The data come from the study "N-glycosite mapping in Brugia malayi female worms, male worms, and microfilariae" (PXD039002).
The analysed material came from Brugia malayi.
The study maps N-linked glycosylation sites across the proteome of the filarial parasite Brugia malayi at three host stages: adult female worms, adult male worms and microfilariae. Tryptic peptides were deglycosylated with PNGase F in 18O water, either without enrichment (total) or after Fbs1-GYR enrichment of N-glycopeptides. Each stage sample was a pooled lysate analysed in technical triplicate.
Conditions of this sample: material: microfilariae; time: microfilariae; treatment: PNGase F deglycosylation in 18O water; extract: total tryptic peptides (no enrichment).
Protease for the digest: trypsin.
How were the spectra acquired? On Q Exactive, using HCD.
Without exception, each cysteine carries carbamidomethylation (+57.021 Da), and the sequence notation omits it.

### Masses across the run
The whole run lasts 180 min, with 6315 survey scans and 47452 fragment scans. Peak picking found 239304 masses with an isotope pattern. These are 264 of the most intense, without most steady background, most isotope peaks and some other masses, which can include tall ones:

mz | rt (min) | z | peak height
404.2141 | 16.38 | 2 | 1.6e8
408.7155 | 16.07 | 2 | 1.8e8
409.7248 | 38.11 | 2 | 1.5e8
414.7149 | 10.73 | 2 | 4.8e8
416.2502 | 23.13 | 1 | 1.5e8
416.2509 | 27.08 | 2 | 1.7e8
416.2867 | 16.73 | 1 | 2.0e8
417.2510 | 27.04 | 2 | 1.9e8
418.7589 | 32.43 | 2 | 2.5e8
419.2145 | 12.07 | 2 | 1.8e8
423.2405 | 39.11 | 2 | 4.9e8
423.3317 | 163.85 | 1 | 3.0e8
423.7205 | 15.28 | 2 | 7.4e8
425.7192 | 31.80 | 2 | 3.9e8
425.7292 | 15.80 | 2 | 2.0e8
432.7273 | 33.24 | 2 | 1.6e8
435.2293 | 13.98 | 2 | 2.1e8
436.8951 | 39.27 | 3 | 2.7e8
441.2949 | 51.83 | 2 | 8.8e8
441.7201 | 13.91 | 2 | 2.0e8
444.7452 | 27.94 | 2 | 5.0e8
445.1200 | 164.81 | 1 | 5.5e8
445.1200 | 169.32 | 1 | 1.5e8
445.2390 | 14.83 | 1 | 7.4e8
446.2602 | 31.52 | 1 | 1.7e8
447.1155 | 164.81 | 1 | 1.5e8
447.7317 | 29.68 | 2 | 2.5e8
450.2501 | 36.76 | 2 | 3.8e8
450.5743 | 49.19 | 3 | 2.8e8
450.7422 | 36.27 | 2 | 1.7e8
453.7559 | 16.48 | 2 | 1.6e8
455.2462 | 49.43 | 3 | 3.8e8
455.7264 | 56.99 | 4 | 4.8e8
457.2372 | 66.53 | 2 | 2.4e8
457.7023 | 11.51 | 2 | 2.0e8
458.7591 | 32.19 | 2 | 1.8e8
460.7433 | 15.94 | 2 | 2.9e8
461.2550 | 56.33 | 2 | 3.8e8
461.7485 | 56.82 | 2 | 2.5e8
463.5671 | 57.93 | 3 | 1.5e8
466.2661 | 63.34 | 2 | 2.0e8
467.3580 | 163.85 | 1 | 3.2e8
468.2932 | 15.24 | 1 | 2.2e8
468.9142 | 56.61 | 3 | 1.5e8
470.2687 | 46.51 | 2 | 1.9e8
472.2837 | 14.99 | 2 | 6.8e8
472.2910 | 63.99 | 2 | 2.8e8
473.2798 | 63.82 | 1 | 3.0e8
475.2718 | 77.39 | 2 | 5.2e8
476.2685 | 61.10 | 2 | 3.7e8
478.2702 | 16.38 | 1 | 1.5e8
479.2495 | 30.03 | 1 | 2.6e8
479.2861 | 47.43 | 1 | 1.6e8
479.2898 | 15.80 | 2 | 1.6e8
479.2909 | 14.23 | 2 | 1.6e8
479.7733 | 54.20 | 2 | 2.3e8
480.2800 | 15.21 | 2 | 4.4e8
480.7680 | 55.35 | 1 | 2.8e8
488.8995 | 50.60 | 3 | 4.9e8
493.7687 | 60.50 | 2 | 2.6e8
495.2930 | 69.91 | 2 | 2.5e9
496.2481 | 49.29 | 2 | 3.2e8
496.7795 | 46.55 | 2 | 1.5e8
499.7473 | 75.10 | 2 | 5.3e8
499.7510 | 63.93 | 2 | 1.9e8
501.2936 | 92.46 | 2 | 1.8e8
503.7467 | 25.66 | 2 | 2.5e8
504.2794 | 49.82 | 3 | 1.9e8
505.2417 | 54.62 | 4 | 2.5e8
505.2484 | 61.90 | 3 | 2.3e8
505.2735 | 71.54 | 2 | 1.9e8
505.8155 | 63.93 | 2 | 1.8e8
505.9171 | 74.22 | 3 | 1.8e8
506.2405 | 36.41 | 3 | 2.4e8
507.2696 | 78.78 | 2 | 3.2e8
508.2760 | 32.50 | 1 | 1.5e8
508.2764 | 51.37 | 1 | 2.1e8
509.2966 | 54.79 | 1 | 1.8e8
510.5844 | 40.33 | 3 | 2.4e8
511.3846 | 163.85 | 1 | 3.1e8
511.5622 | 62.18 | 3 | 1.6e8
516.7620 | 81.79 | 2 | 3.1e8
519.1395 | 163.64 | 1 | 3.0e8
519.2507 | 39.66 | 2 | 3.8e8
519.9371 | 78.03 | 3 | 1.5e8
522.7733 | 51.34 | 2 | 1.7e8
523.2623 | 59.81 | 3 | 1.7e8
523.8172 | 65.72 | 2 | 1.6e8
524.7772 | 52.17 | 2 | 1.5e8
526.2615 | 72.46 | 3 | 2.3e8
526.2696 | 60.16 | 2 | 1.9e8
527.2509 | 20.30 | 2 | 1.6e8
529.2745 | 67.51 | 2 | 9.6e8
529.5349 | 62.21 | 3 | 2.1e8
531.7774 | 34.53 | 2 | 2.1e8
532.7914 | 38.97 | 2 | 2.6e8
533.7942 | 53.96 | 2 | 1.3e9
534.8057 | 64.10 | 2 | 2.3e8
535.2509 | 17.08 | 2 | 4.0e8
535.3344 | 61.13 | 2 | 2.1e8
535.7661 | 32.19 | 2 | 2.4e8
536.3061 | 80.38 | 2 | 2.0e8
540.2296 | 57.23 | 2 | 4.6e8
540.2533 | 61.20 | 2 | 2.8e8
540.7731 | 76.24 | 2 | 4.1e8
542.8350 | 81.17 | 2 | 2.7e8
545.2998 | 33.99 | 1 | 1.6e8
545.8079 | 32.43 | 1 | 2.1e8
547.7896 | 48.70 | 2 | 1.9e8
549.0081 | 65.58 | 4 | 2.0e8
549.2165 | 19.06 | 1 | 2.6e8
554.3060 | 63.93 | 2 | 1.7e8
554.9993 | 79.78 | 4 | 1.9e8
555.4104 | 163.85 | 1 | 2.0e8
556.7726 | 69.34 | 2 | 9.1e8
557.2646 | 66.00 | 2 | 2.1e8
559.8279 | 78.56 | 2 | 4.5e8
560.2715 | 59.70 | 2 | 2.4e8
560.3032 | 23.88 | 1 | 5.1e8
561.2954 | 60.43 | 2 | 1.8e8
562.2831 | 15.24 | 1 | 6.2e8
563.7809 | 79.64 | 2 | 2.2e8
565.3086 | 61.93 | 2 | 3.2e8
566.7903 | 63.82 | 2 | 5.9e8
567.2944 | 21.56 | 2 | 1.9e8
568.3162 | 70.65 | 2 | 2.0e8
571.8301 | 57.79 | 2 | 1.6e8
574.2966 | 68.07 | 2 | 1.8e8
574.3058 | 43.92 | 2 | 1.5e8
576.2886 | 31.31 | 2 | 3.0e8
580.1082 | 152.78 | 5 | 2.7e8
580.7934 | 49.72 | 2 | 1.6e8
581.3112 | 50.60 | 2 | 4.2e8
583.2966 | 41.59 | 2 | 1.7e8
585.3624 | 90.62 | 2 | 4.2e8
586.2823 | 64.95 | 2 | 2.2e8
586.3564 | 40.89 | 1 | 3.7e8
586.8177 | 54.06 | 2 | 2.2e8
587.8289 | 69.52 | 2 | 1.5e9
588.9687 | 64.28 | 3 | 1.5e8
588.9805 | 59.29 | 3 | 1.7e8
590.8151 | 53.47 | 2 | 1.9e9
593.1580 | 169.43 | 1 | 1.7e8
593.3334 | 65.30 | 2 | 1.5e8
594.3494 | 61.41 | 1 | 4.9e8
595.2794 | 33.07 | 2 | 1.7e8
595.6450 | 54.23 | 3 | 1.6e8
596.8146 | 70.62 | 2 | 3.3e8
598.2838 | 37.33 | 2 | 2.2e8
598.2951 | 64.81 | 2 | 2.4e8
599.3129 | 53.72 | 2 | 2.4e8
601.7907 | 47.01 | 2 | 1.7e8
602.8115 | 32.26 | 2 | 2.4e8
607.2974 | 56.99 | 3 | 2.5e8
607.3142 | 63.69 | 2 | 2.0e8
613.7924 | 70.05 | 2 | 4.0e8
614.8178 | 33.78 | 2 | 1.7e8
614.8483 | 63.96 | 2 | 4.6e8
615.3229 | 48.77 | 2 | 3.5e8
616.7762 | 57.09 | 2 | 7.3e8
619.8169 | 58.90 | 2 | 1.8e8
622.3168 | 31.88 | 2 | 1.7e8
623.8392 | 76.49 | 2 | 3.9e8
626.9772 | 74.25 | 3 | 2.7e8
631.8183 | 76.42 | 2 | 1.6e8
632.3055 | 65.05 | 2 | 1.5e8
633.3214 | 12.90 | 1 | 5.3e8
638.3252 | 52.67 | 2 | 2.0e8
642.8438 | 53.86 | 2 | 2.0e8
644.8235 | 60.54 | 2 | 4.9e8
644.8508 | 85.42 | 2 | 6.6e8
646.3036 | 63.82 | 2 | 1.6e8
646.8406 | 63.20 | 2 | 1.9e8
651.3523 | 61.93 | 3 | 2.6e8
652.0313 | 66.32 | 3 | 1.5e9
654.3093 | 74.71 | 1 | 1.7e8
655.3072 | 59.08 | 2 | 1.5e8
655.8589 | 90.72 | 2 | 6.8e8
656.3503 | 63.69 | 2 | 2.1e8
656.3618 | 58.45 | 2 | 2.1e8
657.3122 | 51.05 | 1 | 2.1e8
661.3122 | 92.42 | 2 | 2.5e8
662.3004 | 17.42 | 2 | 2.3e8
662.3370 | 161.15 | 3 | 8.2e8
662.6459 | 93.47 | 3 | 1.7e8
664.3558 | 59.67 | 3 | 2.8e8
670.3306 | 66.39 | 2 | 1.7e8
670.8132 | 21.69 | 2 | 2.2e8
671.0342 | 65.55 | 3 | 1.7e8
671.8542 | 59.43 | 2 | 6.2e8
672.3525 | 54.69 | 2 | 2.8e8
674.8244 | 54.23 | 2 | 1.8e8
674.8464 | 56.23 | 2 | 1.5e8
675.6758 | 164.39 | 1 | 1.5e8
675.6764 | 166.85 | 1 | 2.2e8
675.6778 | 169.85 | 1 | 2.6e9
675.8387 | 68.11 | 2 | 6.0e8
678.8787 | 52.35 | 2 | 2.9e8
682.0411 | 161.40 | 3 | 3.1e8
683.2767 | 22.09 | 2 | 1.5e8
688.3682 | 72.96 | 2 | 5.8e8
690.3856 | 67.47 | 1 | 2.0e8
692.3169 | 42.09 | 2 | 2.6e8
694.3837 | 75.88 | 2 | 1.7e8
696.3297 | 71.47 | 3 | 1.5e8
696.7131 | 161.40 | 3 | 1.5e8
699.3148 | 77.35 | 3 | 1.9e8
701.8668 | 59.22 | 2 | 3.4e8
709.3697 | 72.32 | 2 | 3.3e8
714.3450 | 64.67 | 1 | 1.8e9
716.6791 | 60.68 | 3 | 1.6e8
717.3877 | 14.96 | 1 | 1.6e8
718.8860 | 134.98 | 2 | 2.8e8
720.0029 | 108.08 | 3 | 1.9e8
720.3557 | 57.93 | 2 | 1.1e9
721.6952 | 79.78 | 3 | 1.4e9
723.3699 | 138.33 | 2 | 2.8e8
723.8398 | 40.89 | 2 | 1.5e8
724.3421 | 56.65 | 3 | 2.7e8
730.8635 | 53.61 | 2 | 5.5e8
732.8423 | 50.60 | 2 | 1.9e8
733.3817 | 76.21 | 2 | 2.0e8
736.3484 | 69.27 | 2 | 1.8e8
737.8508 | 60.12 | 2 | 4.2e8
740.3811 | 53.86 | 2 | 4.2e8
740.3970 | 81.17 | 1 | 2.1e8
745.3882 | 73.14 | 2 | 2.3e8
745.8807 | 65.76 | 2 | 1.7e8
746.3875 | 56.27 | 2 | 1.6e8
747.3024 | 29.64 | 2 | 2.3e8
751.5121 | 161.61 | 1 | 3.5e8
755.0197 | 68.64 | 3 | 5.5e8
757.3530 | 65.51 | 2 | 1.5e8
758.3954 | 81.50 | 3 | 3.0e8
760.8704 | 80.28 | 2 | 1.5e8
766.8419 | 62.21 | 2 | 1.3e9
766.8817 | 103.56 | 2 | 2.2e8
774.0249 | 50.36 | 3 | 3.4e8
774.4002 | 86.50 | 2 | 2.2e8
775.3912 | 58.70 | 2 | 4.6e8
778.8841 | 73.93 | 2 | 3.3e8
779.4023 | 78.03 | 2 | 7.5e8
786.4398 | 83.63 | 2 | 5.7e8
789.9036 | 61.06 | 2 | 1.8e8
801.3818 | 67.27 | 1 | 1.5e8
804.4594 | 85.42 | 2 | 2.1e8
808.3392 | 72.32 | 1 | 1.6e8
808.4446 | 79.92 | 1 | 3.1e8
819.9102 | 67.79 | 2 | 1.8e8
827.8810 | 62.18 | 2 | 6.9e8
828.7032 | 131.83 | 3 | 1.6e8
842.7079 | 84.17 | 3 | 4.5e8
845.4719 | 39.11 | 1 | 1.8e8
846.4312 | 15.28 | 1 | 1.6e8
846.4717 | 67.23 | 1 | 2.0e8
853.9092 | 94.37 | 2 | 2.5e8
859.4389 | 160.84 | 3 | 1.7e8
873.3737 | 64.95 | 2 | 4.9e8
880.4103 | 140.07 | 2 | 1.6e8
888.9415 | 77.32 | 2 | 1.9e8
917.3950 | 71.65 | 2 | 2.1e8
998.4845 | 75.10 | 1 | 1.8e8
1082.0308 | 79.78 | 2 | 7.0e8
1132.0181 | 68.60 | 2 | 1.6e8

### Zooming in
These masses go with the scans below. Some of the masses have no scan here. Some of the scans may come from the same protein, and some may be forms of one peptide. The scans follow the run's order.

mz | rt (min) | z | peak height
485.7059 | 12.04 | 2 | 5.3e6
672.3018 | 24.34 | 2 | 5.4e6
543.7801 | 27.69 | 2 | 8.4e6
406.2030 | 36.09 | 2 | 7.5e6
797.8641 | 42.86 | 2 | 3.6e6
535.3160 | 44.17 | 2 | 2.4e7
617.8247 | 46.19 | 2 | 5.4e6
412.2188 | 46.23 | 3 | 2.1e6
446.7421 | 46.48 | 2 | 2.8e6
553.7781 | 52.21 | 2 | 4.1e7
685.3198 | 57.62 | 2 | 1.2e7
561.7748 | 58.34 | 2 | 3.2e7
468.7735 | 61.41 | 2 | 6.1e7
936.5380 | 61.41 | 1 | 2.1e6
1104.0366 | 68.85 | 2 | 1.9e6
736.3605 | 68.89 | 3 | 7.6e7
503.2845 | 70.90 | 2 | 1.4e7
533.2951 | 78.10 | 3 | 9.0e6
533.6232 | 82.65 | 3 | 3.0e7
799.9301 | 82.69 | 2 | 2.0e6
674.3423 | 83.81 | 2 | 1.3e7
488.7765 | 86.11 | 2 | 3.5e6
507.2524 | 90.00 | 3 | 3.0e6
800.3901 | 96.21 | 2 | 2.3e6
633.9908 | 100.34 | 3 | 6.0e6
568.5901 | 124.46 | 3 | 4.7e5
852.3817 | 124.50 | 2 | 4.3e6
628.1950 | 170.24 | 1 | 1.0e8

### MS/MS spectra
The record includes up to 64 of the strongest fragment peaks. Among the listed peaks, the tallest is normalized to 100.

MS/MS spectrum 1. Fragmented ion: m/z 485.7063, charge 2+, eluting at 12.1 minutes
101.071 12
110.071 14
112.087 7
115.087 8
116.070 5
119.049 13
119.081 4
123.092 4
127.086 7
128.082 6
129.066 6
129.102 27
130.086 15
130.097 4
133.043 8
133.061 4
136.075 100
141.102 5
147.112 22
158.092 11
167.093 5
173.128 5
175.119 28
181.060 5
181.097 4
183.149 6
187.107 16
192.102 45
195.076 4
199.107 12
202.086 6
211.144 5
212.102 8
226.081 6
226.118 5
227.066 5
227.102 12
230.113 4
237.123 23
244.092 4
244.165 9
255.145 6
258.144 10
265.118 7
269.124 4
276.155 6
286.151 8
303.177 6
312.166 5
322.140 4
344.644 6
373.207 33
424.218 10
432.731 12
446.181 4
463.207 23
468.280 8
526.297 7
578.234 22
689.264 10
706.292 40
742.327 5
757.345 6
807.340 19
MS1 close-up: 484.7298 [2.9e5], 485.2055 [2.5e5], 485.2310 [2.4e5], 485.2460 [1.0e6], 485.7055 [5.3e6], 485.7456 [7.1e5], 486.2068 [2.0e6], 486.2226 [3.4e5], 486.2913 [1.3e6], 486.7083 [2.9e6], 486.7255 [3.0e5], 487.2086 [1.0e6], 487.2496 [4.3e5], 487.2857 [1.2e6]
Peptide: YTQDCQR [confident, 99%]
Identified fragments: 101.071: Imm-Q, 112.087: Imm-R-NH3, 133.043: Imm-C(cam), 136.075: Imm-Y, 158.092: y1-NH3, 175.119: y1, 212.102: int. TQ-H2O, 230.113: int. TQ, 237.123: a2, 244.092: int. QD, 265.118: b2, 286.151: y2-NH3, 303.177: y2, 344.644: y5-H2O++, 446.181: y3-NH3, 463.207: y3, 578.234: y4, 689.264: y5-NH3, 706.292: y5, 807.340: y6

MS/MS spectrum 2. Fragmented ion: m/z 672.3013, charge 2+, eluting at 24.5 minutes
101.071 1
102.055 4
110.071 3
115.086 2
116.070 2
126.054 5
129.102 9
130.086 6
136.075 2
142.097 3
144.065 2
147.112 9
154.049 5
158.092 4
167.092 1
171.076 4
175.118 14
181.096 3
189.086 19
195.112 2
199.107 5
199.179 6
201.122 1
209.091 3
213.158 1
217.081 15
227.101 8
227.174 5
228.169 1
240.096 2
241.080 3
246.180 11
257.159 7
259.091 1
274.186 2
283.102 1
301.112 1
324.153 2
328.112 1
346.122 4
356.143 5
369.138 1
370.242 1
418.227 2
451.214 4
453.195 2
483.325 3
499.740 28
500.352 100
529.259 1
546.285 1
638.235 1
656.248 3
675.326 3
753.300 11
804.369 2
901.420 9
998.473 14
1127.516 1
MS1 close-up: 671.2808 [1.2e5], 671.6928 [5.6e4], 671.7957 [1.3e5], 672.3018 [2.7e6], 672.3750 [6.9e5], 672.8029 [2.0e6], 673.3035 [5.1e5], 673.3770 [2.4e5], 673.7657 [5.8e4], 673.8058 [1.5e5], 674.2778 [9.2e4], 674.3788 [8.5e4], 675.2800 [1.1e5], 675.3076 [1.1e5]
Peptide: SEEPPEEQGDVK [confident, 99%]
Identified fragments: 101.071: Imm-Q, 102.055: Imm-E, 129.102: y1-H2O, 130.086: y1-NH3, 147.112: y1, 189.086: a2, 217.081: b2, 228.169: y2-H2O, 246.180: y2, 301.112: int. QGD, 324.153: int. EPP, 328.112: b3-H2O, 346.122: b3, 356.143: int. EEP, 418.227: y4, 451.214: y8++, 453.195: int. EEPP, 499.740: y9++, 529.259: y5-NH3, 546.285: y5, 656.248: int. PEEQGD, 675.326: y6, 804.369: y7, 901.420: y8, 998.473: y9, 1127.516: y10

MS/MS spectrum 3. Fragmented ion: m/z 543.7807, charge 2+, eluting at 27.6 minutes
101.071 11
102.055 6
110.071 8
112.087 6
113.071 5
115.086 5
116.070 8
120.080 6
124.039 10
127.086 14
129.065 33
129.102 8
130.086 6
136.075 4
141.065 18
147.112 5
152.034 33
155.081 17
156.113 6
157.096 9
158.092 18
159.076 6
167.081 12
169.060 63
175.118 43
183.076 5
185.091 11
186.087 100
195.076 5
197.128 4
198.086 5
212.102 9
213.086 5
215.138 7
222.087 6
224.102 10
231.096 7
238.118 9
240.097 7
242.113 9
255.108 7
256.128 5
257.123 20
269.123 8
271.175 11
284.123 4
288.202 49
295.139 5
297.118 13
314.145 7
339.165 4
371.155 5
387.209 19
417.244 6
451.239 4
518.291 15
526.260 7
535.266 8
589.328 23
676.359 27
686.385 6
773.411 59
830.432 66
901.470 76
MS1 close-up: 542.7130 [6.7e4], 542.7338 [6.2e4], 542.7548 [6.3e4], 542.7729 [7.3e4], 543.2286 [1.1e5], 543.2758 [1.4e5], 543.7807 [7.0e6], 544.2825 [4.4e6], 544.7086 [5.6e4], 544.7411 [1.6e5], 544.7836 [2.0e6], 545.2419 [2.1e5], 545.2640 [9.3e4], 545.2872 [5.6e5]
Peptide: GQAGPSATEIR [confident, 99%]
Identified fragments: 101.071: Imm-Q, 102.055: Imm-E, 112.087: Imm-R-NH3, 127.086: int. GP-CO, 129.065: int. AG, 141.065: int. SA-H2O, 155.081: int. GP, 157.096: int. PS-CO, 158.092: a2, 159.076: int. SA, 167.081: int. PS-H2O, 169.060: b2-NH3, 175.118: y1, 185.091: int. PS, 186.087: b2, 213.086: int. TE-H2O, 224.102: int. GPS-H2O, 231.096: int. TE, 238.118: int. PSA-H2O, 240.097: b3-NH3, 242.113: int. GPS, 256.128: int. PSA, 257.123: b3, 271.175: y2-NH3, 288.202: y2, 297.118: b4-NH3, 314.145: b4, 387.209: y7++, 417.244: y3, 451.239: y9++, 518.291: y4, 535.266: precursor-NH3++, 589.328: y5, 676.359: y6, 773.411: y7, 830.432: y8, 901.470: y9

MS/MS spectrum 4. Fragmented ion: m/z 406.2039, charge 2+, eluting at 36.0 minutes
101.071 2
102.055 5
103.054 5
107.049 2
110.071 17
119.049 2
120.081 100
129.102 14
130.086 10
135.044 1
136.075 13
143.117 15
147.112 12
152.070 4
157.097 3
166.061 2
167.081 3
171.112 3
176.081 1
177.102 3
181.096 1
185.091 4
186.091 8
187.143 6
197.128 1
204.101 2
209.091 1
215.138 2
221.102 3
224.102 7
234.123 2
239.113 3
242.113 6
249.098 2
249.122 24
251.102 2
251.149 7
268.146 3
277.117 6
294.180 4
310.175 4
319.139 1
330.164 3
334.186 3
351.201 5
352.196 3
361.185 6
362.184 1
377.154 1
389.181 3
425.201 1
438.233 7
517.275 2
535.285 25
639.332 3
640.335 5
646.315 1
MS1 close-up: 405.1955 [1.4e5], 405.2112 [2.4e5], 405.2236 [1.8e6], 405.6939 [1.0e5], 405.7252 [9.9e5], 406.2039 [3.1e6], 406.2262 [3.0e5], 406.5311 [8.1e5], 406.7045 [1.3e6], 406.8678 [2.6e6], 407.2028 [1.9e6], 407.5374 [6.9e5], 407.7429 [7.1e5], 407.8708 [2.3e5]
Peptide: FEPSGFK [confident, 98%]
Identified fragments: 102.055: Imm-E, 120.081: Imm-F, 129.102: y1-H2O, 130.086: y1-NH3, 147.112: y1, 157.097: int. PS-CO, 167.081: int. PS-H2O, 185.091: int. PS, 224.102: int. PSG-H2O, 242.113: int. PSG, 249.122: a2, 268.146: y5++, 277.117: b2, 294.180: y2, 351.201: y3, 389.181: int. PSGF, 438.233: y4, 517.275: y5-H2O, 535.285: y5, 646.315: y6-H2O

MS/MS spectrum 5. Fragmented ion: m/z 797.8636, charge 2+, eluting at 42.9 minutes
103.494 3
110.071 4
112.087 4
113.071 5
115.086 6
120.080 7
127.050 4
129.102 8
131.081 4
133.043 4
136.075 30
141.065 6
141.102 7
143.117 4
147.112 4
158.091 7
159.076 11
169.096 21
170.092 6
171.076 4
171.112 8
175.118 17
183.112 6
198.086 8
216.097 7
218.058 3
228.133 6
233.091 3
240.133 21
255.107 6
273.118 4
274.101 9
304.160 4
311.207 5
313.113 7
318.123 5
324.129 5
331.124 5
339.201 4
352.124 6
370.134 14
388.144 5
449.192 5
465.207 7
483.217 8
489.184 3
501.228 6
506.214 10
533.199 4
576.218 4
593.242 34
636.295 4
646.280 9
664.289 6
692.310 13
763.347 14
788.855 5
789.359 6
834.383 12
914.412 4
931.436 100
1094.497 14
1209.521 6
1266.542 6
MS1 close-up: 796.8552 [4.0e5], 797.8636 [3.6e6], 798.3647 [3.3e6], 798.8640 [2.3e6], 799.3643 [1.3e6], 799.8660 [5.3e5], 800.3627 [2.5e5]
Peptide: IGGTGDYPAAVSGGGCR [fairly confident, 90%]
Identified fragments: 112.087: Imm-R-NH3, 131.081: int. GT-CO, 133.043: Imm-C(cam), 136.075: Imm-Y, 141.065: int. GT-H2O, 141.102: int. PA-CO, 143.117: a2, 158.091: y1-NH3, 159.076: int. GT, 169.096: int. PA, 171.112: b2, 175.118: y1, 198.086: int. GGT-H2O, 216.097: int. GGT, 218.058: int. GC, 228.133: b3, 240.133: int. PAA, 273.118: int. GGTG, 274.101: int. TGD, 318.123: y2-NH3, 331.124: int. GTGD, 339.201: int. PAAV, 449.192: y4, 483.217: b6-H2O, 489.184: y5-NH3, 501.228: b6, 506.214: y5, 576.218: y6-NH3, 593.242: y6, 636.295: a7, 646.280: b7-H2O, 664.289: b7, 692.310: y7, 763.347: y8, 788.855: precursor-H2O++, 789.359: precursor-H2O++ isotope, 834.383: y9, 914.412: y10-NH3, 931.436: y10, 1094.497: y11, 1209.521: y12, 1266.542: y13

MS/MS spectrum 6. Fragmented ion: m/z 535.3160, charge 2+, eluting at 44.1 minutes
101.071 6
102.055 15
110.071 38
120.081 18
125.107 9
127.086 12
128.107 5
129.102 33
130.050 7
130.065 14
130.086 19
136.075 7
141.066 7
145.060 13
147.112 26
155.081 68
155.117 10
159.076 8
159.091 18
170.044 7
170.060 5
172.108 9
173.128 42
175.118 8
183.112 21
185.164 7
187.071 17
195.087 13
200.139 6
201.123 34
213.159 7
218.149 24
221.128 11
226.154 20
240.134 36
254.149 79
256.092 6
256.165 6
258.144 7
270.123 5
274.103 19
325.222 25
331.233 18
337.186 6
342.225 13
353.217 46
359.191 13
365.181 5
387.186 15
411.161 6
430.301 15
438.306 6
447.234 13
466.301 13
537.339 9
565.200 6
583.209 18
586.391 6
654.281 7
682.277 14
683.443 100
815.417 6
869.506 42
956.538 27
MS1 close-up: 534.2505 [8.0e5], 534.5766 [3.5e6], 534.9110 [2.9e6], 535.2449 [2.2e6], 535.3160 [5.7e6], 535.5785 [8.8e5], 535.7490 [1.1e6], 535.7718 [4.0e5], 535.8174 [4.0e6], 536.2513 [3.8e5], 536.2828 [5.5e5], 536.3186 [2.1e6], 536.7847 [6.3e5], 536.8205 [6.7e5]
Peptide: LSGEPGVVIAK [confident, 99%]
Identified fragments: 102.055: Imm-E, 129.102: y1-H2O, 130.086: y1-NH3, 147.112: y1, 173.128: a2, 183.112: b2-H2O, 200.139: y2-H2O, 201.123: b2, 218.149: y2, 240.134: b3-H2O, 254.149: int. PGV, 256.092: int. SGE-H2O, 256.165: int. GVV, 258.144: b3, 274.103: int. SGE, 331.233: y3, 342.225: y7++, 353.217: int. PGVV, 359.191: a4, 387.186: b4, 430.301: y4, 466.301: int. PGVVI, 537.339: int. PGVVIA, 586.391: y6, 683.443: y7, 869.506: y9, 956.538: y10

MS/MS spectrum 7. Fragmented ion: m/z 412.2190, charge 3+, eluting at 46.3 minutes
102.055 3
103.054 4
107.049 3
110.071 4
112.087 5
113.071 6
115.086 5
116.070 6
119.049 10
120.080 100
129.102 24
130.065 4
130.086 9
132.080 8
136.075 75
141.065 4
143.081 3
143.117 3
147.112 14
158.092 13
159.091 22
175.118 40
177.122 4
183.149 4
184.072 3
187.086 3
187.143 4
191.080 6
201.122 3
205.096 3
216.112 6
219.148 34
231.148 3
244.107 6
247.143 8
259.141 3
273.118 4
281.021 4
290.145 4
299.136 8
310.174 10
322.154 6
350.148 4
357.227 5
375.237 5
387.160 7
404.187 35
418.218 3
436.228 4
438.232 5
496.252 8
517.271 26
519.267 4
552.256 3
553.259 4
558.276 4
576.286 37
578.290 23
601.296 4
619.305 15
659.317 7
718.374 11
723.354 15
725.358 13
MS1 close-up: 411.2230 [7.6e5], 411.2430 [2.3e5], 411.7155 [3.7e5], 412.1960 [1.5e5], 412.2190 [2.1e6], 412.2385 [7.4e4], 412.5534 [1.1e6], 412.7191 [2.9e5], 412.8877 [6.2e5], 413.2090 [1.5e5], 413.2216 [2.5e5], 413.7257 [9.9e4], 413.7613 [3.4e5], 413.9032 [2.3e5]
Peptide: KFVEDVINDR [confident, 99%]
Identified fragments: 102.055: Imm-E, 112.087: Imm-R-NH3, 120.080: Imm-F, 158.092: y1-NH3, 175.118: y1, 259.141: y4++, 273.118: y2-NH3, 290.145: y2, 357.227: b3-H2O, 375.237: b3, 387.160: y3-NH3, 404.187: y3, 517.271: y4, 601.296: b5-H2O, 619.305: b5, 718.374: b6

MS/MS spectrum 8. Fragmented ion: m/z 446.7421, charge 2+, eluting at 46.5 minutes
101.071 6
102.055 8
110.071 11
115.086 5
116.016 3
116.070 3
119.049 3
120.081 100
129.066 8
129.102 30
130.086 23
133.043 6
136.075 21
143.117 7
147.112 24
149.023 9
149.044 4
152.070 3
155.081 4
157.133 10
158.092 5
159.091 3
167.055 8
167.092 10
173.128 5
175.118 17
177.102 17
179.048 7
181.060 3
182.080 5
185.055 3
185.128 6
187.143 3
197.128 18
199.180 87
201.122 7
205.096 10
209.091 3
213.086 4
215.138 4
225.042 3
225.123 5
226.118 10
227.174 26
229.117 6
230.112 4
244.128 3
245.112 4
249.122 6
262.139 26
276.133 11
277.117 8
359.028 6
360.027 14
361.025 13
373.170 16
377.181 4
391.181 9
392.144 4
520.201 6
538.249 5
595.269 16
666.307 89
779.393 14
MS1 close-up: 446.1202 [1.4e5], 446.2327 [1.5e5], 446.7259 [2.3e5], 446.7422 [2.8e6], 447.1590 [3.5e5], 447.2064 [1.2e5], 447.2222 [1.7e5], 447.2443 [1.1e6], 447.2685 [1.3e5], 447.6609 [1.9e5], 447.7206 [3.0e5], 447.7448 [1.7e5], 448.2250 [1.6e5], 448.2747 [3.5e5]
Peptide: LLAGFEDK [confident, 99%]
Identified fragments: 101.071: int. AG-CO, 102.055: Imm-E, 120.081: Imm-F, 129.066: int. AG, 129.102: y1-H2O, 130.086: y1-NH3, 147.112: y1, 157.133: int. LA-CO, 177.102: int. GF-CO, 185.128: int. LA, 199.180: a2, 205.096: int. GF, 227.174: b2, 244.128: y2-H2O, 245.112: y2-NH3, 249.122: int. FE-CO, 262.139: y2, 276.133: int. AGF, 277.117: int. FE, 373.170: y3-H2O, 391.181: y3, 392.144: int. FED, 538.249: y4, 595.269: y5, 666.307: y6, 779.393: y7

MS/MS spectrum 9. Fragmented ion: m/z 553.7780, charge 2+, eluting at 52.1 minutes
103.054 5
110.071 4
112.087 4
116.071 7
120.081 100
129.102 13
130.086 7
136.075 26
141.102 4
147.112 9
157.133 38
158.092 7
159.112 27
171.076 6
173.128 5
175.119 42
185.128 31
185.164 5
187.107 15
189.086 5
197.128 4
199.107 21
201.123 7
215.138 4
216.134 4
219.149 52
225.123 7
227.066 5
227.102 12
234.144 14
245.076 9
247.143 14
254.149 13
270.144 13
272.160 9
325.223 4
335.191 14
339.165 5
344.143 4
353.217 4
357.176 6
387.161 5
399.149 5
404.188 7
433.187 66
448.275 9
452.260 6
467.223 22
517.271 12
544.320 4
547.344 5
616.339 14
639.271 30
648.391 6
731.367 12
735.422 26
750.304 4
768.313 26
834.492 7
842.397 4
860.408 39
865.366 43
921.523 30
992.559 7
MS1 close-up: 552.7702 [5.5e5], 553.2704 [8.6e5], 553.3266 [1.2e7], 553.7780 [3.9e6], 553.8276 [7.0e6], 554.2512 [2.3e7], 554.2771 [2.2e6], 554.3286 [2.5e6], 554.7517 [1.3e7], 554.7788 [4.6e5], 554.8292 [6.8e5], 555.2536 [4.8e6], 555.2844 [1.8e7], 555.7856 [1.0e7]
Compared with scan 7, this peptide measures about 128.09 Da lighter. Shared peaks include scan 7's y1, y3 and y4. Moved by the same mass: that scan's b3 to 247.143 (b2 here).
Peptide: FVEDVINDR [confident, 99%]
Identified fragments: 112.087: Imm-R-NH3, 120.081: Imm-F, 158.092: y1-NH3, 175.119: y1, 219.149: a2, 247.143: b2, 344.143: int. VED, 387.161: y3-NH3, 404.188: y3, 517.271: y4, 616.339: y5, 731.367: y6, 842.397: y7-H2O, 860.408: y7

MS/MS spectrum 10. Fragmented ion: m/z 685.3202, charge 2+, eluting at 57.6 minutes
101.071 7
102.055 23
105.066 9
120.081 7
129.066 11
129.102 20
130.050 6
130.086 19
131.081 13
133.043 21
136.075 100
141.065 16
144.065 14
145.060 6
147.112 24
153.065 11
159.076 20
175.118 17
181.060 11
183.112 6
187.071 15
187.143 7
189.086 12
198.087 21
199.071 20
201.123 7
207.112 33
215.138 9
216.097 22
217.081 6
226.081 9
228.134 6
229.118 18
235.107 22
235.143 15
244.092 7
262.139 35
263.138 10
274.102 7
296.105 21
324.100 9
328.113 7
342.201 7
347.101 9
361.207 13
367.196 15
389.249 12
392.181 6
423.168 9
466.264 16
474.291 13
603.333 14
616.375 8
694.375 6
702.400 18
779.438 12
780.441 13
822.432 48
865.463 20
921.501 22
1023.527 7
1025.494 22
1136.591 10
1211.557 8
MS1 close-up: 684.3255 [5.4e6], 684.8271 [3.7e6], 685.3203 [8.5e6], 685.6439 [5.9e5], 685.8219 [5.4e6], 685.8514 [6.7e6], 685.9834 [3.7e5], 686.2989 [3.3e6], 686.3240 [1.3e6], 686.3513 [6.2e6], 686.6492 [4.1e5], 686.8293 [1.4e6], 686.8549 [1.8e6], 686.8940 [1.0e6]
Peptide: ASGECYVELVDK [confident, 99%]
Identified fragments: 102.055: Imm-E, 129.102: y1-H2O, 130.086: y1-NH3, 131.081: a2, 133.043: Imm-C(cam), 136.075: Imm-Y, 141.065: b2-H2O, 147.112: y1, 159.076: b2, 198.087: b3-H2O, 216.097: b3, 262.139: y2, 274.102: int. SGE, 342.201: int. VEL, 347.101: int. GEC, 361.207: y3, 392.181: int. YVE, 423.168: int. CYV, 474.291: y4, 603.333: y5, 702.400: y6, 865.463: y7, 1025.494: y8, 1211.557: y10
Looks chimeric with: YASQVGALDVGYK, 2+, precursor 685.85. Ions: 235.107: b2, 367.196: y3, 466.264: y4, 694.375: y6, 822.432: y8, 921.501: y9, 1136.591: y11

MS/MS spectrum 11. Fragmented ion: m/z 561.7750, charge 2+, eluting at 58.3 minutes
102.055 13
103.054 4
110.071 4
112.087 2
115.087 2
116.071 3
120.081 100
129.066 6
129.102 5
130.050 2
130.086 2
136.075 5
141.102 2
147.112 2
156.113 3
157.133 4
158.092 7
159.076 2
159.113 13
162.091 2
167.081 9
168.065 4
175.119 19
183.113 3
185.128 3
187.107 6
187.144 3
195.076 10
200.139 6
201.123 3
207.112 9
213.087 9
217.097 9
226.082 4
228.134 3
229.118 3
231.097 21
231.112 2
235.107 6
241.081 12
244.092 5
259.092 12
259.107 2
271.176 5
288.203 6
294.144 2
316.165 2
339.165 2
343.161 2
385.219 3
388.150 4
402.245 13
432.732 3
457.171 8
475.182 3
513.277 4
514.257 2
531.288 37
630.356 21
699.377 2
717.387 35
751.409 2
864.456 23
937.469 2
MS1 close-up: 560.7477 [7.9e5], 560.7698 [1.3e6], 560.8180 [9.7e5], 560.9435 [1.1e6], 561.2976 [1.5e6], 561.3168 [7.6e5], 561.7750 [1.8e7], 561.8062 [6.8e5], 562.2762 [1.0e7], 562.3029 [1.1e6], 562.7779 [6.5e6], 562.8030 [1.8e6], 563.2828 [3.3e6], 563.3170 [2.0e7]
Peptide: EEFSVENLR [confident, 99%]
Identified fragments: 102.055: a1, 112.087: Imm-R-NH3, 120.081: Imm-F, 158.092: y1-NH3, 159.113: int. SV-CO, 175.119: y1, 187.107: int. SV, 200.139: int. NL-CO, 201.123: int. VE-CO, 207.112: int. FS-CO, 217.097: int. FS-H2O, 226.082: int. EN-H2O, 228.134: int. NL, 229.118: int. VE, 231.097: a2, 235.107: int. FS, 241.081: b2-H2O, 244.092: int. EN, 259.092: b2, 271.176: y2-NH3, 288.203: y2, 343.161: int. VEN, 385.219: y3-NH3, 388.150: b3-H2O, 402.245: y3, 432.732: y7++, 475.182: b4-H2O, 513.277: y4-H2O, 514.257: y4-NH3, 531.288: y4, 630.356: y5, 699.377: y6-H2O, 717.387: y6, 864.456: y7

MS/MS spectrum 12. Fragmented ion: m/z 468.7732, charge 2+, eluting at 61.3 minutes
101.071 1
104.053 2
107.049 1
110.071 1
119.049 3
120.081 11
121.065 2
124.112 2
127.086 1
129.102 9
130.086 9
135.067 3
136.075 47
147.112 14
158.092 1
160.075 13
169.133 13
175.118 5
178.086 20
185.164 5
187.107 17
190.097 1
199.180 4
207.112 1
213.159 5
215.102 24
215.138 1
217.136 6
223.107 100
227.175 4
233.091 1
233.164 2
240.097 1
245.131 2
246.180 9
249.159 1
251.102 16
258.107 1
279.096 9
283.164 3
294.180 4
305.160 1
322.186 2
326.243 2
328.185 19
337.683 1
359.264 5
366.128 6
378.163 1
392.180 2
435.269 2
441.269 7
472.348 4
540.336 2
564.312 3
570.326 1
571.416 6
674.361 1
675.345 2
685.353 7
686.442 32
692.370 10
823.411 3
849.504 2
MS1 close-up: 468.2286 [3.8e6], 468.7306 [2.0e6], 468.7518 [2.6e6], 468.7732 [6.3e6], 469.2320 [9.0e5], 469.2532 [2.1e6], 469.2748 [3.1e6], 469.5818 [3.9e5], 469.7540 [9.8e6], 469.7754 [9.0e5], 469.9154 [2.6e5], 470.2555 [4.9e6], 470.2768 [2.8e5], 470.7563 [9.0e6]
Peptide: SYDVLLVK [confident, 99%]
Identified fragments: 129.102: y1-H2O, 130.086: y1-NH3, 136.075: Imm-Y, 147.112: y1, 185.164: int. VL-CO, 187.107: int. DV-CO, 199.180: int. LL-CO, 213.159: int. VL, 215.102: int. DV, 223.107: a2, 227.175: int. LL, 233.091: b2-H2O, 246.180: y2, 251.102: b2, 279.096: int. YD, 326.243: int. VLL, 328.185: int. DVL, 359.264: y3, 366.128: b3, 378.163: int. YDV, 441.269: int. DVLL, 472.348: y4, 571.416: y5, 686.442: y6, 849.504: y7

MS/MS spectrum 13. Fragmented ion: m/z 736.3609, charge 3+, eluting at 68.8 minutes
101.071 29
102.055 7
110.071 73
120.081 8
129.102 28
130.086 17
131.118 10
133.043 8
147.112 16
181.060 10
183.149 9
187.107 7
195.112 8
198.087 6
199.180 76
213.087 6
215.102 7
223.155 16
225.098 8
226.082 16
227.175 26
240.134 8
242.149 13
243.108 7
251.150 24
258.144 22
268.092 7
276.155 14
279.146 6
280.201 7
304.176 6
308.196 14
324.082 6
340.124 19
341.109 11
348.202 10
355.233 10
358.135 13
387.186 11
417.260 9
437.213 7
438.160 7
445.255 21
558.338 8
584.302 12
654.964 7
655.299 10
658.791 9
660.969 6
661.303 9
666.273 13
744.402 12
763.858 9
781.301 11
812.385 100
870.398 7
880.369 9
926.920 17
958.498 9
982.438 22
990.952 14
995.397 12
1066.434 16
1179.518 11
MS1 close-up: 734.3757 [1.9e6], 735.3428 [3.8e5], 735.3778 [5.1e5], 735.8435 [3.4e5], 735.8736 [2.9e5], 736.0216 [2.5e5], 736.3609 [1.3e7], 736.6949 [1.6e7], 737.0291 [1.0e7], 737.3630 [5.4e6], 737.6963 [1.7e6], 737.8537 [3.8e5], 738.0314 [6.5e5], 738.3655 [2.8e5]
Peptide: LLQNDPPIHLADVDCTEEK [confident, 99%]
Identified fragments: 101.071: Imm-Q, 102.055: Imm-E, 110.071: Imm-H, 129.102: y1-H2O, 130.086: y1-NH3, 133.043: Imm-C(cam), 147.112: y1, 187.107: int. DV-CO, 195.112: int. PP, 199.180: a2, 213.087: int. DP, 215.102: int. DV, 223.155: int. IH-CO, 227.175: b2, 242.149: int. LQ, 243.108: int. QN, 251.150: int. IH, 258.144: y2-H2O, 276.155: y2, 308.196: int. PPI, 348.202: int. PIH, 355.233: b3, 358.135: int. QND, 387.186: y3-H2O, 437.213: int. HLAD, 445.255: int. PPIH, 558.338: int. PPIHL, 584.302: b5, 658.791: y11++, 660.969: y17+++, 661.303: y17+++ isotope, 666.273: y5, 763.858: y13++, 781.301: y6, 812.385: y14++, 880.369: y7, 926.920: y16++, 982.438: y17-NH3++, 990.952: y17++, 995.397: y8, 1066.434: y9, 1179.518: y10

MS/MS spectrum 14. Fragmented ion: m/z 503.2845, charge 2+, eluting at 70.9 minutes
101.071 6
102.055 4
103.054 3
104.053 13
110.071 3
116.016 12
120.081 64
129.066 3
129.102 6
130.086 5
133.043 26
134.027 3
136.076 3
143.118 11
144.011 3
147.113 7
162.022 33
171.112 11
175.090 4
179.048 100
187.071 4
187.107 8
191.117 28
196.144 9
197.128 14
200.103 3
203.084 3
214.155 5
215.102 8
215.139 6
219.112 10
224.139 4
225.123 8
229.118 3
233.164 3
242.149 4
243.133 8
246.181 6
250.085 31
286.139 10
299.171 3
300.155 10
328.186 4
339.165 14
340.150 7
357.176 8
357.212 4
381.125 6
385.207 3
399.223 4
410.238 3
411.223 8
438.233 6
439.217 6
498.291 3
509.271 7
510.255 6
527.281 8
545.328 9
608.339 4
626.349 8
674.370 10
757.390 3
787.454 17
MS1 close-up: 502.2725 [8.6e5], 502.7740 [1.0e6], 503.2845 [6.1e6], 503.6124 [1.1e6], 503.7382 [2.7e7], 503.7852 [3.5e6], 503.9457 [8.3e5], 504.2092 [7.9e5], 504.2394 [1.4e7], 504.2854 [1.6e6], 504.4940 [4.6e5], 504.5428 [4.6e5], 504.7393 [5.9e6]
Peptide: AFLEGLEVK [confident, 99%]
Identified fragments: 102.055: Imm-E, 120.081: Imm-F, 129.102: y1-H2O, 130.086: y1-NH3, 147.113: y1, 191.117: a2, 219.112: b2, 246.181: y2, 300.155: int. LEG, 357.212: y3-H2O, 399.223: int. GLEV, 545.328: y5, 674.370: y6, 787.454: y7

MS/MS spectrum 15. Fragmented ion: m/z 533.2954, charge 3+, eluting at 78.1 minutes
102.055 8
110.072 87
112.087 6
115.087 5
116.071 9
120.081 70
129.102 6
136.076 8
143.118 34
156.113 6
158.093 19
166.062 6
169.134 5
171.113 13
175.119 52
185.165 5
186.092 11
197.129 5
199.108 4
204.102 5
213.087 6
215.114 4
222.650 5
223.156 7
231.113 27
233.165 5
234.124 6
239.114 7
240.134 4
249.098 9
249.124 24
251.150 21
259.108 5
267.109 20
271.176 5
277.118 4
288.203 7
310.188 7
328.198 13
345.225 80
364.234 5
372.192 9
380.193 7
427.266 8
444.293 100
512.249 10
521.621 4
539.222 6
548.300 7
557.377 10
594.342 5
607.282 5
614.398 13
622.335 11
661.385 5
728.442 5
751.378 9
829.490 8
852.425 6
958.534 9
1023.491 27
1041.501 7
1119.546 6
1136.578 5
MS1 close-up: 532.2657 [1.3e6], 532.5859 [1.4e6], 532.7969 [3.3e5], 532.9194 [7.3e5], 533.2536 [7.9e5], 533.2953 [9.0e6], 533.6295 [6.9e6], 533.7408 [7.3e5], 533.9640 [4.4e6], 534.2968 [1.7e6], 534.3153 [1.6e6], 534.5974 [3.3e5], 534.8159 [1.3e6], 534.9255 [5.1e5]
Peptide: EFLLHETNGLVGIR [confident, 99%]
Identified fragments: 102.055: a1, 110.072: Imm-H, 112.087: Imm-R-NH3, 120.081: Imm-F, 143.118: int. GL-CO, 158.093: y1-NH3, 171.113: int. GL, 175.119: y1, 222.650: y4++, 223.156: int. LH-CO, 239.114: int. HE-CO, 249.098: int. HE-H2O, 249.124: a2, 251.150: int. LH, 259.108: b2-H2O, 267.109: int. HE, 271.176: y2-NH3, 277.118: b2, 288.203: y2, 328.198: y3-NH3, 345.225: y3, 364.234: int. LLH, 372.192: b3-H2O, 380.193: int. LHE, 427.266: y4-NH3, 444.293: y4, 512.249: b9-H2O++, 548.300: y10++, 557.377: y5, 614.398: y6, 622.335: b5-H2O, 661.385: y12++, 728.442: y7, 751.378: b6-H2O, 829.490: y8, 852.425: b7-H2O, 958.534: y9, 1023.491: b9-H2O, 1041.501: b9, 1136.578: b10-H2O

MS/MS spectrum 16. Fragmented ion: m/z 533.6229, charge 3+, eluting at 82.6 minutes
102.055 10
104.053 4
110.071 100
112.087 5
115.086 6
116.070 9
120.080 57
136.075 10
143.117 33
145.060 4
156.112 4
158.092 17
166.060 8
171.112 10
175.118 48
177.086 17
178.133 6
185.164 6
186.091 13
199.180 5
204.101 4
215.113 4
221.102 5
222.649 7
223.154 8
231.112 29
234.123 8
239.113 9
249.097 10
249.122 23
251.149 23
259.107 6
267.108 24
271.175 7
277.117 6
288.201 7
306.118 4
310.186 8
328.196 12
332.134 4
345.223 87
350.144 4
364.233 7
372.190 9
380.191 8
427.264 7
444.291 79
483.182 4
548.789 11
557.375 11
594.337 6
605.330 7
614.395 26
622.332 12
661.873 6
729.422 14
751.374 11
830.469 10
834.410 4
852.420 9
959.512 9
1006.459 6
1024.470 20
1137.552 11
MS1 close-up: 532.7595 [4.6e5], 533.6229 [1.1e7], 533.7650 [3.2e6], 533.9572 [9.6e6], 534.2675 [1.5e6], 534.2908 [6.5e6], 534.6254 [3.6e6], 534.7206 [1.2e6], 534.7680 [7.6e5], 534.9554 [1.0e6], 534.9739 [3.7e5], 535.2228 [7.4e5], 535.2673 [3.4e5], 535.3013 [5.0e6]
Relative to scan 15, this peptide measures about 0.98 Da heavier. The peaks in common include that scan's b2, y1, y2, y3, y4, y4++, y5 and y6. Shifted by that mass, divided by the ion's charge: scan 15's y7 to 729.422, y8 to 830.469, y9 to 959.512, y10++ to 548.789, y12++ to 661.873.
Peptide: EFLLHETN[Deamidated]GLVGIR [confident, 99%]
Identified fragments: 102.055: a1, 110.071: Imm-H, 112.087: Imm-R-NH3, 120.080: Imm-F, 143.117: int. GL-CO, 158.092: y1-NH3, 171.112: int. GL, 175.118: y1, 222.649: y4++, 223.154: int. LH-CO, 239.113: int. HE-CO, 249.097: int. HE-H2O, 249.122: a2, 251.149: int. LH, 259.107: b2-H2O, 267.108: int. HE, 271.175: y2-NH3, 277.117: b2, 288.201: y2, 328.196: y3-NH3, 345.223: y3, 364.233: int. LLH, 372.190: b3-H2O, 380.191: int. LHE, 427.264: y4-NH3, 444.291: y4, 483.182: int. HETN[Deamidated], 548.789: y10++, 557.375: y5, 605.330: y11++, 614.395: y6, 622.332: b5-H2O, 661.873: y12++, 729.422: y7, 751.374: b6-H2O, 830.469: y8, 852.420: b7-H2O, 959.512: y9, 1024.470: b9-H2O, 1137.552: b10-H2O

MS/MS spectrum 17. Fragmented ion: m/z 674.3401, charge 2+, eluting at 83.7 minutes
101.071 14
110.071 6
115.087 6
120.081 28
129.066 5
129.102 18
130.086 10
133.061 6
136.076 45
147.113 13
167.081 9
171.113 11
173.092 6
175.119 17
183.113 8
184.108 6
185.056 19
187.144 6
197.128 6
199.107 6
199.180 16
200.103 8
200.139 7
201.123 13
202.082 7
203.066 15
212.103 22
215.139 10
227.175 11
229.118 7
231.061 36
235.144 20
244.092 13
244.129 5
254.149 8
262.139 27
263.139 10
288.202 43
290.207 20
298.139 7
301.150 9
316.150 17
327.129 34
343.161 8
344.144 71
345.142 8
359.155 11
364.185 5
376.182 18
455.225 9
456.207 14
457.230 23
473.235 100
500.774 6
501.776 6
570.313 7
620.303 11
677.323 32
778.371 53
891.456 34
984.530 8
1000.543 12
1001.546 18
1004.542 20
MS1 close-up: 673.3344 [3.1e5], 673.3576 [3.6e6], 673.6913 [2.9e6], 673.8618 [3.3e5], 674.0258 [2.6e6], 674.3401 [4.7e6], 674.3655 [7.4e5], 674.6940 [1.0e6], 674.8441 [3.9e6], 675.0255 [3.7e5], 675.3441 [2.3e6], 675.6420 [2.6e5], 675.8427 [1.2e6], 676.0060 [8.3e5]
Peptide: DDILLTGFPNDK [confident, 99%]
Identified fragments: 120.081: Imm-F, 129.102: y1-H2O, 130.086: y1-NH3, 147.113: y1, 184.108: int. PN-CO, 187.144: int. LT-CO, 197.128: int. LT-H2O, 199.180: int. IL-CO, 201.123: int. DI-CO, 203.066: a2, 212.103: int. PN, 215.139: int. LT, 227.175: int. IL, 229.118: int. DI, 231.061: b2, 244.129: y2-H2O, 262.139: y2, 316.150: a3, 327.129: int. PND, 344.144: b3, 359.155: y3-NH3, 376.182: y3, 455.225: y4-H2O, 456.207: y4-NH3, 457.230: b4, 473.235: y4, 570.313: b5, 620.303: y5, 677.323: y6, 778.371: y7, 891.456: y8, 1004.542: y9

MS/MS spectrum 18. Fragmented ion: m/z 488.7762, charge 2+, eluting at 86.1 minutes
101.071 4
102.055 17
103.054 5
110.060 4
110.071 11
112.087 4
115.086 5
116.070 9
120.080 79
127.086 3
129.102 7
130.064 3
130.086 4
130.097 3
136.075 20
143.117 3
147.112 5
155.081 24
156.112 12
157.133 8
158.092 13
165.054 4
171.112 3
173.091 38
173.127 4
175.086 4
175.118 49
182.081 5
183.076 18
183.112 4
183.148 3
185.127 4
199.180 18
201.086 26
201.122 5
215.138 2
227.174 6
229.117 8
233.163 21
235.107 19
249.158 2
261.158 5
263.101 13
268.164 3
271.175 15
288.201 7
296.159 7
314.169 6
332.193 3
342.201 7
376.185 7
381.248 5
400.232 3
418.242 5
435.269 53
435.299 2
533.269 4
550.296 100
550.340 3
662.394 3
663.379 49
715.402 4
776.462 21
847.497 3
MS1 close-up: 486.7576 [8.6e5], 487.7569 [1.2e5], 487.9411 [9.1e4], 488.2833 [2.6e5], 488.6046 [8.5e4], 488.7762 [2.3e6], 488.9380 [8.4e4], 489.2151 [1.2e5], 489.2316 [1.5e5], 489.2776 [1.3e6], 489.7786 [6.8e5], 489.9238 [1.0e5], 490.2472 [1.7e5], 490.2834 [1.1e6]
Peptide: EALIDFIR [confident, 99%]
Identified fragments: 102.055: a1, 112.087: Imm-R-NH3, 120.080: Imm-F, 157.133: int. AL-CO, 158.092: y1-NH3, 173.091: a2, 175.118: y1, 183.076: b2-H2O, 185.127: int. AL, 199.180: int. LI-CO, 201.086: b2, 201.122: int. ID-CO, 227.174: int. LI, 229.117: int. ID, 233.163: int. FI-CO, 235.107: int. DF-CO, 261.158: int. FI, 263.101: int. DF, 271.175: y2-NH3, 288.201: y2, 296.159: b3-H2O, 314.169: b3, 332.193: y5++, 342.201: int. LID, 376.185: int. IDF, 418.242: y3-NH3, 435.269: y3, 533.269: y4-NH3, 550.296: y4, 663.379: y5, 776.462: y6, 847.497: y7

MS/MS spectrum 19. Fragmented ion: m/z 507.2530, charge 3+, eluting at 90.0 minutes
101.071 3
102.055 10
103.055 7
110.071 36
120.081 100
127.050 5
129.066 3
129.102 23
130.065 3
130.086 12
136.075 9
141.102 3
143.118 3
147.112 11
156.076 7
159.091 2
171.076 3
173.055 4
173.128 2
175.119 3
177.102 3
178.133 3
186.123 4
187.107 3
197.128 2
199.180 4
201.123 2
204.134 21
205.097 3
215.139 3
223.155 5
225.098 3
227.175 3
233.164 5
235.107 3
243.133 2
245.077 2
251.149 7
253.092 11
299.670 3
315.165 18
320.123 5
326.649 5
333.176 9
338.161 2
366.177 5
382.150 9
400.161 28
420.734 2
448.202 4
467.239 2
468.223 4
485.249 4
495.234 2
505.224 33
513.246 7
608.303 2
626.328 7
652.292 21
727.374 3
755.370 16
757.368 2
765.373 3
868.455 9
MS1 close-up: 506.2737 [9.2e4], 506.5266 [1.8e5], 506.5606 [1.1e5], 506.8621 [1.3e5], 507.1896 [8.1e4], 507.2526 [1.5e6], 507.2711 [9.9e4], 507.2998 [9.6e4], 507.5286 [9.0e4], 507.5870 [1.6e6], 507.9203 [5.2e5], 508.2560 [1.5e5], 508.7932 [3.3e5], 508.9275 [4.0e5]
Peptide: FDHLLELFGDEGK [confident, 99%]
Identified fragments: 102.055: Imm-E, 110.071: Imm-H, 120.081: Imm-F, 129.102: y1-H2O, 130.086: y1-NH3, 147.112: y1, 173.055: int. GD, 177.102: int. FG-CO, 186.123: y2-H2O, 187.107: y2-NH3, 199.180: int. LL-CO, 204.134: y2, 205.097: int. FG, 215.139: int. LE-CO, 223.155: int. HL-CO, 225.098: int. DH-CO, 227.175: int. LL, 235.107: a2, 243.133: int. LE, 245.077: int. DE, 251.149: int. HL, 253.092: int. DH, 315.165: y3-H2O, 320.123: int. FGD, 326.649: y6++, 333.176: y3, 366.177: int. DHL, 382.150: b3-H2O, 400.161: b3, 448.202: y4, 485.249: a4, 495.234: b4-H2O, 505.224: y5, 513.246: b4, 626.328: b5, 652.292: y6, 727.374: a6, 755.370: b6, 765.373: y7, 868.455: b7

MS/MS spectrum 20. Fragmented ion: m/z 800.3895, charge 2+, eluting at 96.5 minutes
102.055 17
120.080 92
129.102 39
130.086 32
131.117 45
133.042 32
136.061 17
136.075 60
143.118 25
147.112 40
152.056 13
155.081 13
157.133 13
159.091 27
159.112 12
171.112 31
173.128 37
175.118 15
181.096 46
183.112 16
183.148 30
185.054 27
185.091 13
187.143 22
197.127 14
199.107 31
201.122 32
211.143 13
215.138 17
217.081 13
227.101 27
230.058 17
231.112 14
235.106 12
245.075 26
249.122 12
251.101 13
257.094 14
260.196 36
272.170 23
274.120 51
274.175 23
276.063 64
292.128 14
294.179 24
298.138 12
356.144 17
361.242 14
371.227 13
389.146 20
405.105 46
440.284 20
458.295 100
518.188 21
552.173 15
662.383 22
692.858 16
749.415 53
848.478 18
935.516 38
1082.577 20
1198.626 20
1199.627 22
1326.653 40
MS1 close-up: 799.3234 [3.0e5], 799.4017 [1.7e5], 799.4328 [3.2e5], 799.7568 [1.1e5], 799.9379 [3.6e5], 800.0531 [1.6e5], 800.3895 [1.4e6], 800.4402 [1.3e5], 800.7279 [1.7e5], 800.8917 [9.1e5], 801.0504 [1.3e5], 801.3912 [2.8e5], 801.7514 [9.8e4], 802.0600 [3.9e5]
Peptide: ICDEFSVSGFPTLK [confident, 99%]
Identified fragments: 102.055: Imm-E, 120.080: Imm-F, 129.102: y1-H2O, 130.086: y1-NH3, 133.042: Imm-C(cam), 147.112: y1, 260.196: y2, 274.120: b2, 292.128: int. SGF, 361.242: y3, 389.146: b3, 405.105: int. CDE, 440.284: y4-H2O, 458.295: y4, 518.188: b4, 552.173: int. CDEF, 662.383: y6, 749.415: y7, 848.478: y8, 935.516: y9, 1082.577: y10, 1326.653: y12

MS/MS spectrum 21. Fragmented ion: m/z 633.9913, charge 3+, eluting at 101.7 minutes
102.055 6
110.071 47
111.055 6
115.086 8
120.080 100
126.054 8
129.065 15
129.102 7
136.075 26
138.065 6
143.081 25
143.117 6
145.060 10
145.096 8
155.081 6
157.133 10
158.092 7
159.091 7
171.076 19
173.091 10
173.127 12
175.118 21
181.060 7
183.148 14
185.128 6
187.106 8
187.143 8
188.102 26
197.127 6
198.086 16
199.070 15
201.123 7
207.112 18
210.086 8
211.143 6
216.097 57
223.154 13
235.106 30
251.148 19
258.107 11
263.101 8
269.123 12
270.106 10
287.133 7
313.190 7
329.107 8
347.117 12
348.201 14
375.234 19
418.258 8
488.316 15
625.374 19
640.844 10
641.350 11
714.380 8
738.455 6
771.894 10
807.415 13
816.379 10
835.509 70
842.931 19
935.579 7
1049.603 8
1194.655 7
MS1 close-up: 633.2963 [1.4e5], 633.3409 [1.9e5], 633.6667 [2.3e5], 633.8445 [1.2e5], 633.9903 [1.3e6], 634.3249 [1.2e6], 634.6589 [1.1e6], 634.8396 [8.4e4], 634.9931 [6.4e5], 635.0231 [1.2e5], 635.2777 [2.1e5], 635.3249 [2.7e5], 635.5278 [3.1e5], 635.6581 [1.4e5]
Peptide: not identified

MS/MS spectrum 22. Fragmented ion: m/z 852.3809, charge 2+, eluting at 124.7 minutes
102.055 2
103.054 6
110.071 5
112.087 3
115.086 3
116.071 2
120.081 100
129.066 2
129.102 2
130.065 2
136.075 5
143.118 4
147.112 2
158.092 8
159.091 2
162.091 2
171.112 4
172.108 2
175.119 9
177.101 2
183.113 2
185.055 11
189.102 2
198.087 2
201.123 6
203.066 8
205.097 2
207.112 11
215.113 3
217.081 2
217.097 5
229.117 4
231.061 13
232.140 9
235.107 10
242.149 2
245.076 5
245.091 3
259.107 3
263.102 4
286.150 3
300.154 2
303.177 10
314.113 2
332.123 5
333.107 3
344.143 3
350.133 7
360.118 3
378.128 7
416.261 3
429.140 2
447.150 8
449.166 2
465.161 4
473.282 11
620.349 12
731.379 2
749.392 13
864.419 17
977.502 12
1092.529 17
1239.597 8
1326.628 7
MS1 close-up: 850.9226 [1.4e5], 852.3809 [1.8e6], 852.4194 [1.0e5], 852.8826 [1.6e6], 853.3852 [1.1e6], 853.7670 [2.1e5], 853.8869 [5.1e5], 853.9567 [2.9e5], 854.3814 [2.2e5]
Peptide: DDFSFDLDEFGLAGR [confident, 99%]
Identified fragments: 102.055: Imm-E, 112.087: Imm-R-NH3, 120.081: Imm-F, 129.066: int. AG, 143.118: int. GL-CO, 158.092: y1-NH3, 171.112: int. GL, 175.119: y1, 177.101: int. FG-CO, 201.123: int. DL-CO, 203.066: a2, 205.097: int. FG, 207.112: int. FS-CO, 215.113: y2-NH3, 217.081: int. DE-CO, 217.097: int. FS-H2O, 229.117: int. DL, 231.061: b2, 232.140: y2, 235.107: int. FS, 242.149: int. GLA, 245.076: int. DE, 263.102: int. DF, 286.150: y3-NH3, 303.177: y3, 344.143: int. DLD, 350.133: a3, 360.118: b3-H2O, 378.128: b3, 416.261: y4, 447.150: b4-H2O, 449.166: int. DEFG, 465.161: b4, 473.282: y5, 620.349: y6, 731.379: y7-H2O, 749.392: y7, 864.419: y8, 977.502: y9, 1092.529: y10, 1239.597: y11, 1326.628: y12

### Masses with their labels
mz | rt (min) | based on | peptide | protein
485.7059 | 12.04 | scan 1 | YTQDCQR | Guanine nucleotide-binding protein subunit gamma (A0A0J9XQA0)
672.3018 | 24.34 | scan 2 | SEEPPEEQGDVK | Bma-pdi-3
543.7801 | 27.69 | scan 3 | GQAGPSATEIR | Bma-pdi-3
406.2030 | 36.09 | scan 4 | FEPSGFK | Bma-pdi-3
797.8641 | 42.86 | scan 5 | IGGTGDYPAAVSGGGCR | Bm10721 (A0A1P6BHJ0)
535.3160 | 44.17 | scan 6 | LSGEPGVVIAK | Bma-pdi-3
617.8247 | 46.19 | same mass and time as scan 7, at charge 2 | KFVEDVINDR | Bma-pdi-3
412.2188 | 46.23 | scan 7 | KFVEDVINDR | Bma-pdi-3
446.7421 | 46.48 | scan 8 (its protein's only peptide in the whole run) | LLAGFEDK | bma-hap-1 (rests on one peptide)
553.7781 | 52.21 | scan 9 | FVEDVINDR | Bma-pdi-3
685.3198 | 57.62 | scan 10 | ASGECYVELVDK | Bm10721 (A0A1P6BHJ0)
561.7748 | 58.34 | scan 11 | EEFSVENLR | Bma-pdi-3
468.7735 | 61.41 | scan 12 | SYDVLLVK | Bma-pdi-3
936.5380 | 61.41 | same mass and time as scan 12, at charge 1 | SYDVLLVK | Bma-pdi-3
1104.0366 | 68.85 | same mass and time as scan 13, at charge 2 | LLQNDPPIHLADVDCTEEK | Bma-pdi-3
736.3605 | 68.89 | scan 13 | LLQNDPPIHLADVDCTEEK | Bma-pdi-3
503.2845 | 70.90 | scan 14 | AFLEGLEVK | Bm10721 (A0A1P6BHJ0)
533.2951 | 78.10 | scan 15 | EFLLHETNGLVGIR | Bma-pdi-3
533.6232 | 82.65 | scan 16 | EFLLHETN[Deamidated]GLVGIR | Bma-pdi-3
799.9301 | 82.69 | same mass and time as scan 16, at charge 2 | EFLLHETN[Deamidated]GLVGIR | Bma-pdi-3
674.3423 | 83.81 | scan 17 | DDILLTGFPNDK | Guanine nucleotide-binding protein subunit gamma (A0A0J9XQA0)
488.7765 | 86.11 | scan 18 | EALIDFIR | Bma-egl-21
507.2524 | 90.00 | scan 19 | FDHLLELFGDEGK | Bma-egl-21
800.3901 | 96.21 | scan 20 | ICDEFSVSGFPTLK | Bma-pdi-3
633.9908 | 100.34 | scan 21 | unknown | -
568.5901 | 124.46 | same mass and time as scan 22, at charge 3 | DDFSFDLDEFGLAGR | Bma-pdi-3
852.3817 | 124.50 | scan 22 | DDFSFDLDEFGLAGR | Bma-pdi-3
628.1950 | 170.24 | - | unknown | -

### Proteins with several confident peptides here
- Scans 1 and 17: 2 peptides of Guanine nucleotide-binding protein subunit gamma (Bm9259, A0A0J9XQA0). These scans cover residues 40-58 of its 73 residues.
- Scans 2, 3, 4, 6, 7, 9, 11, 12, 13, 15, 16, 20 and 22: 12 peptides of Protein disulfide-isomerase (Bma-pdi-3, A0A0J9Y434). These scans cover residues 44-51, 74-92, 94-107, 133-143, 216-222, 234-247, 302-316, 336-354, 361-372 and 416-426 of its 497 residues.
- Scans 5, 10 and 14: 3 peptides of Bm10721 (Bm10721, A0A1P6BHJ0). These scans cover residues 72-80, 92-103 and 411-427 of its 539 residues.
- Scans 18 and 19: 2 peptides of BMA-EGL-21 (Bma-egl-21, A0A4E9EV63). These scans cover residues 187-199 and 340-347 of its 457 residues.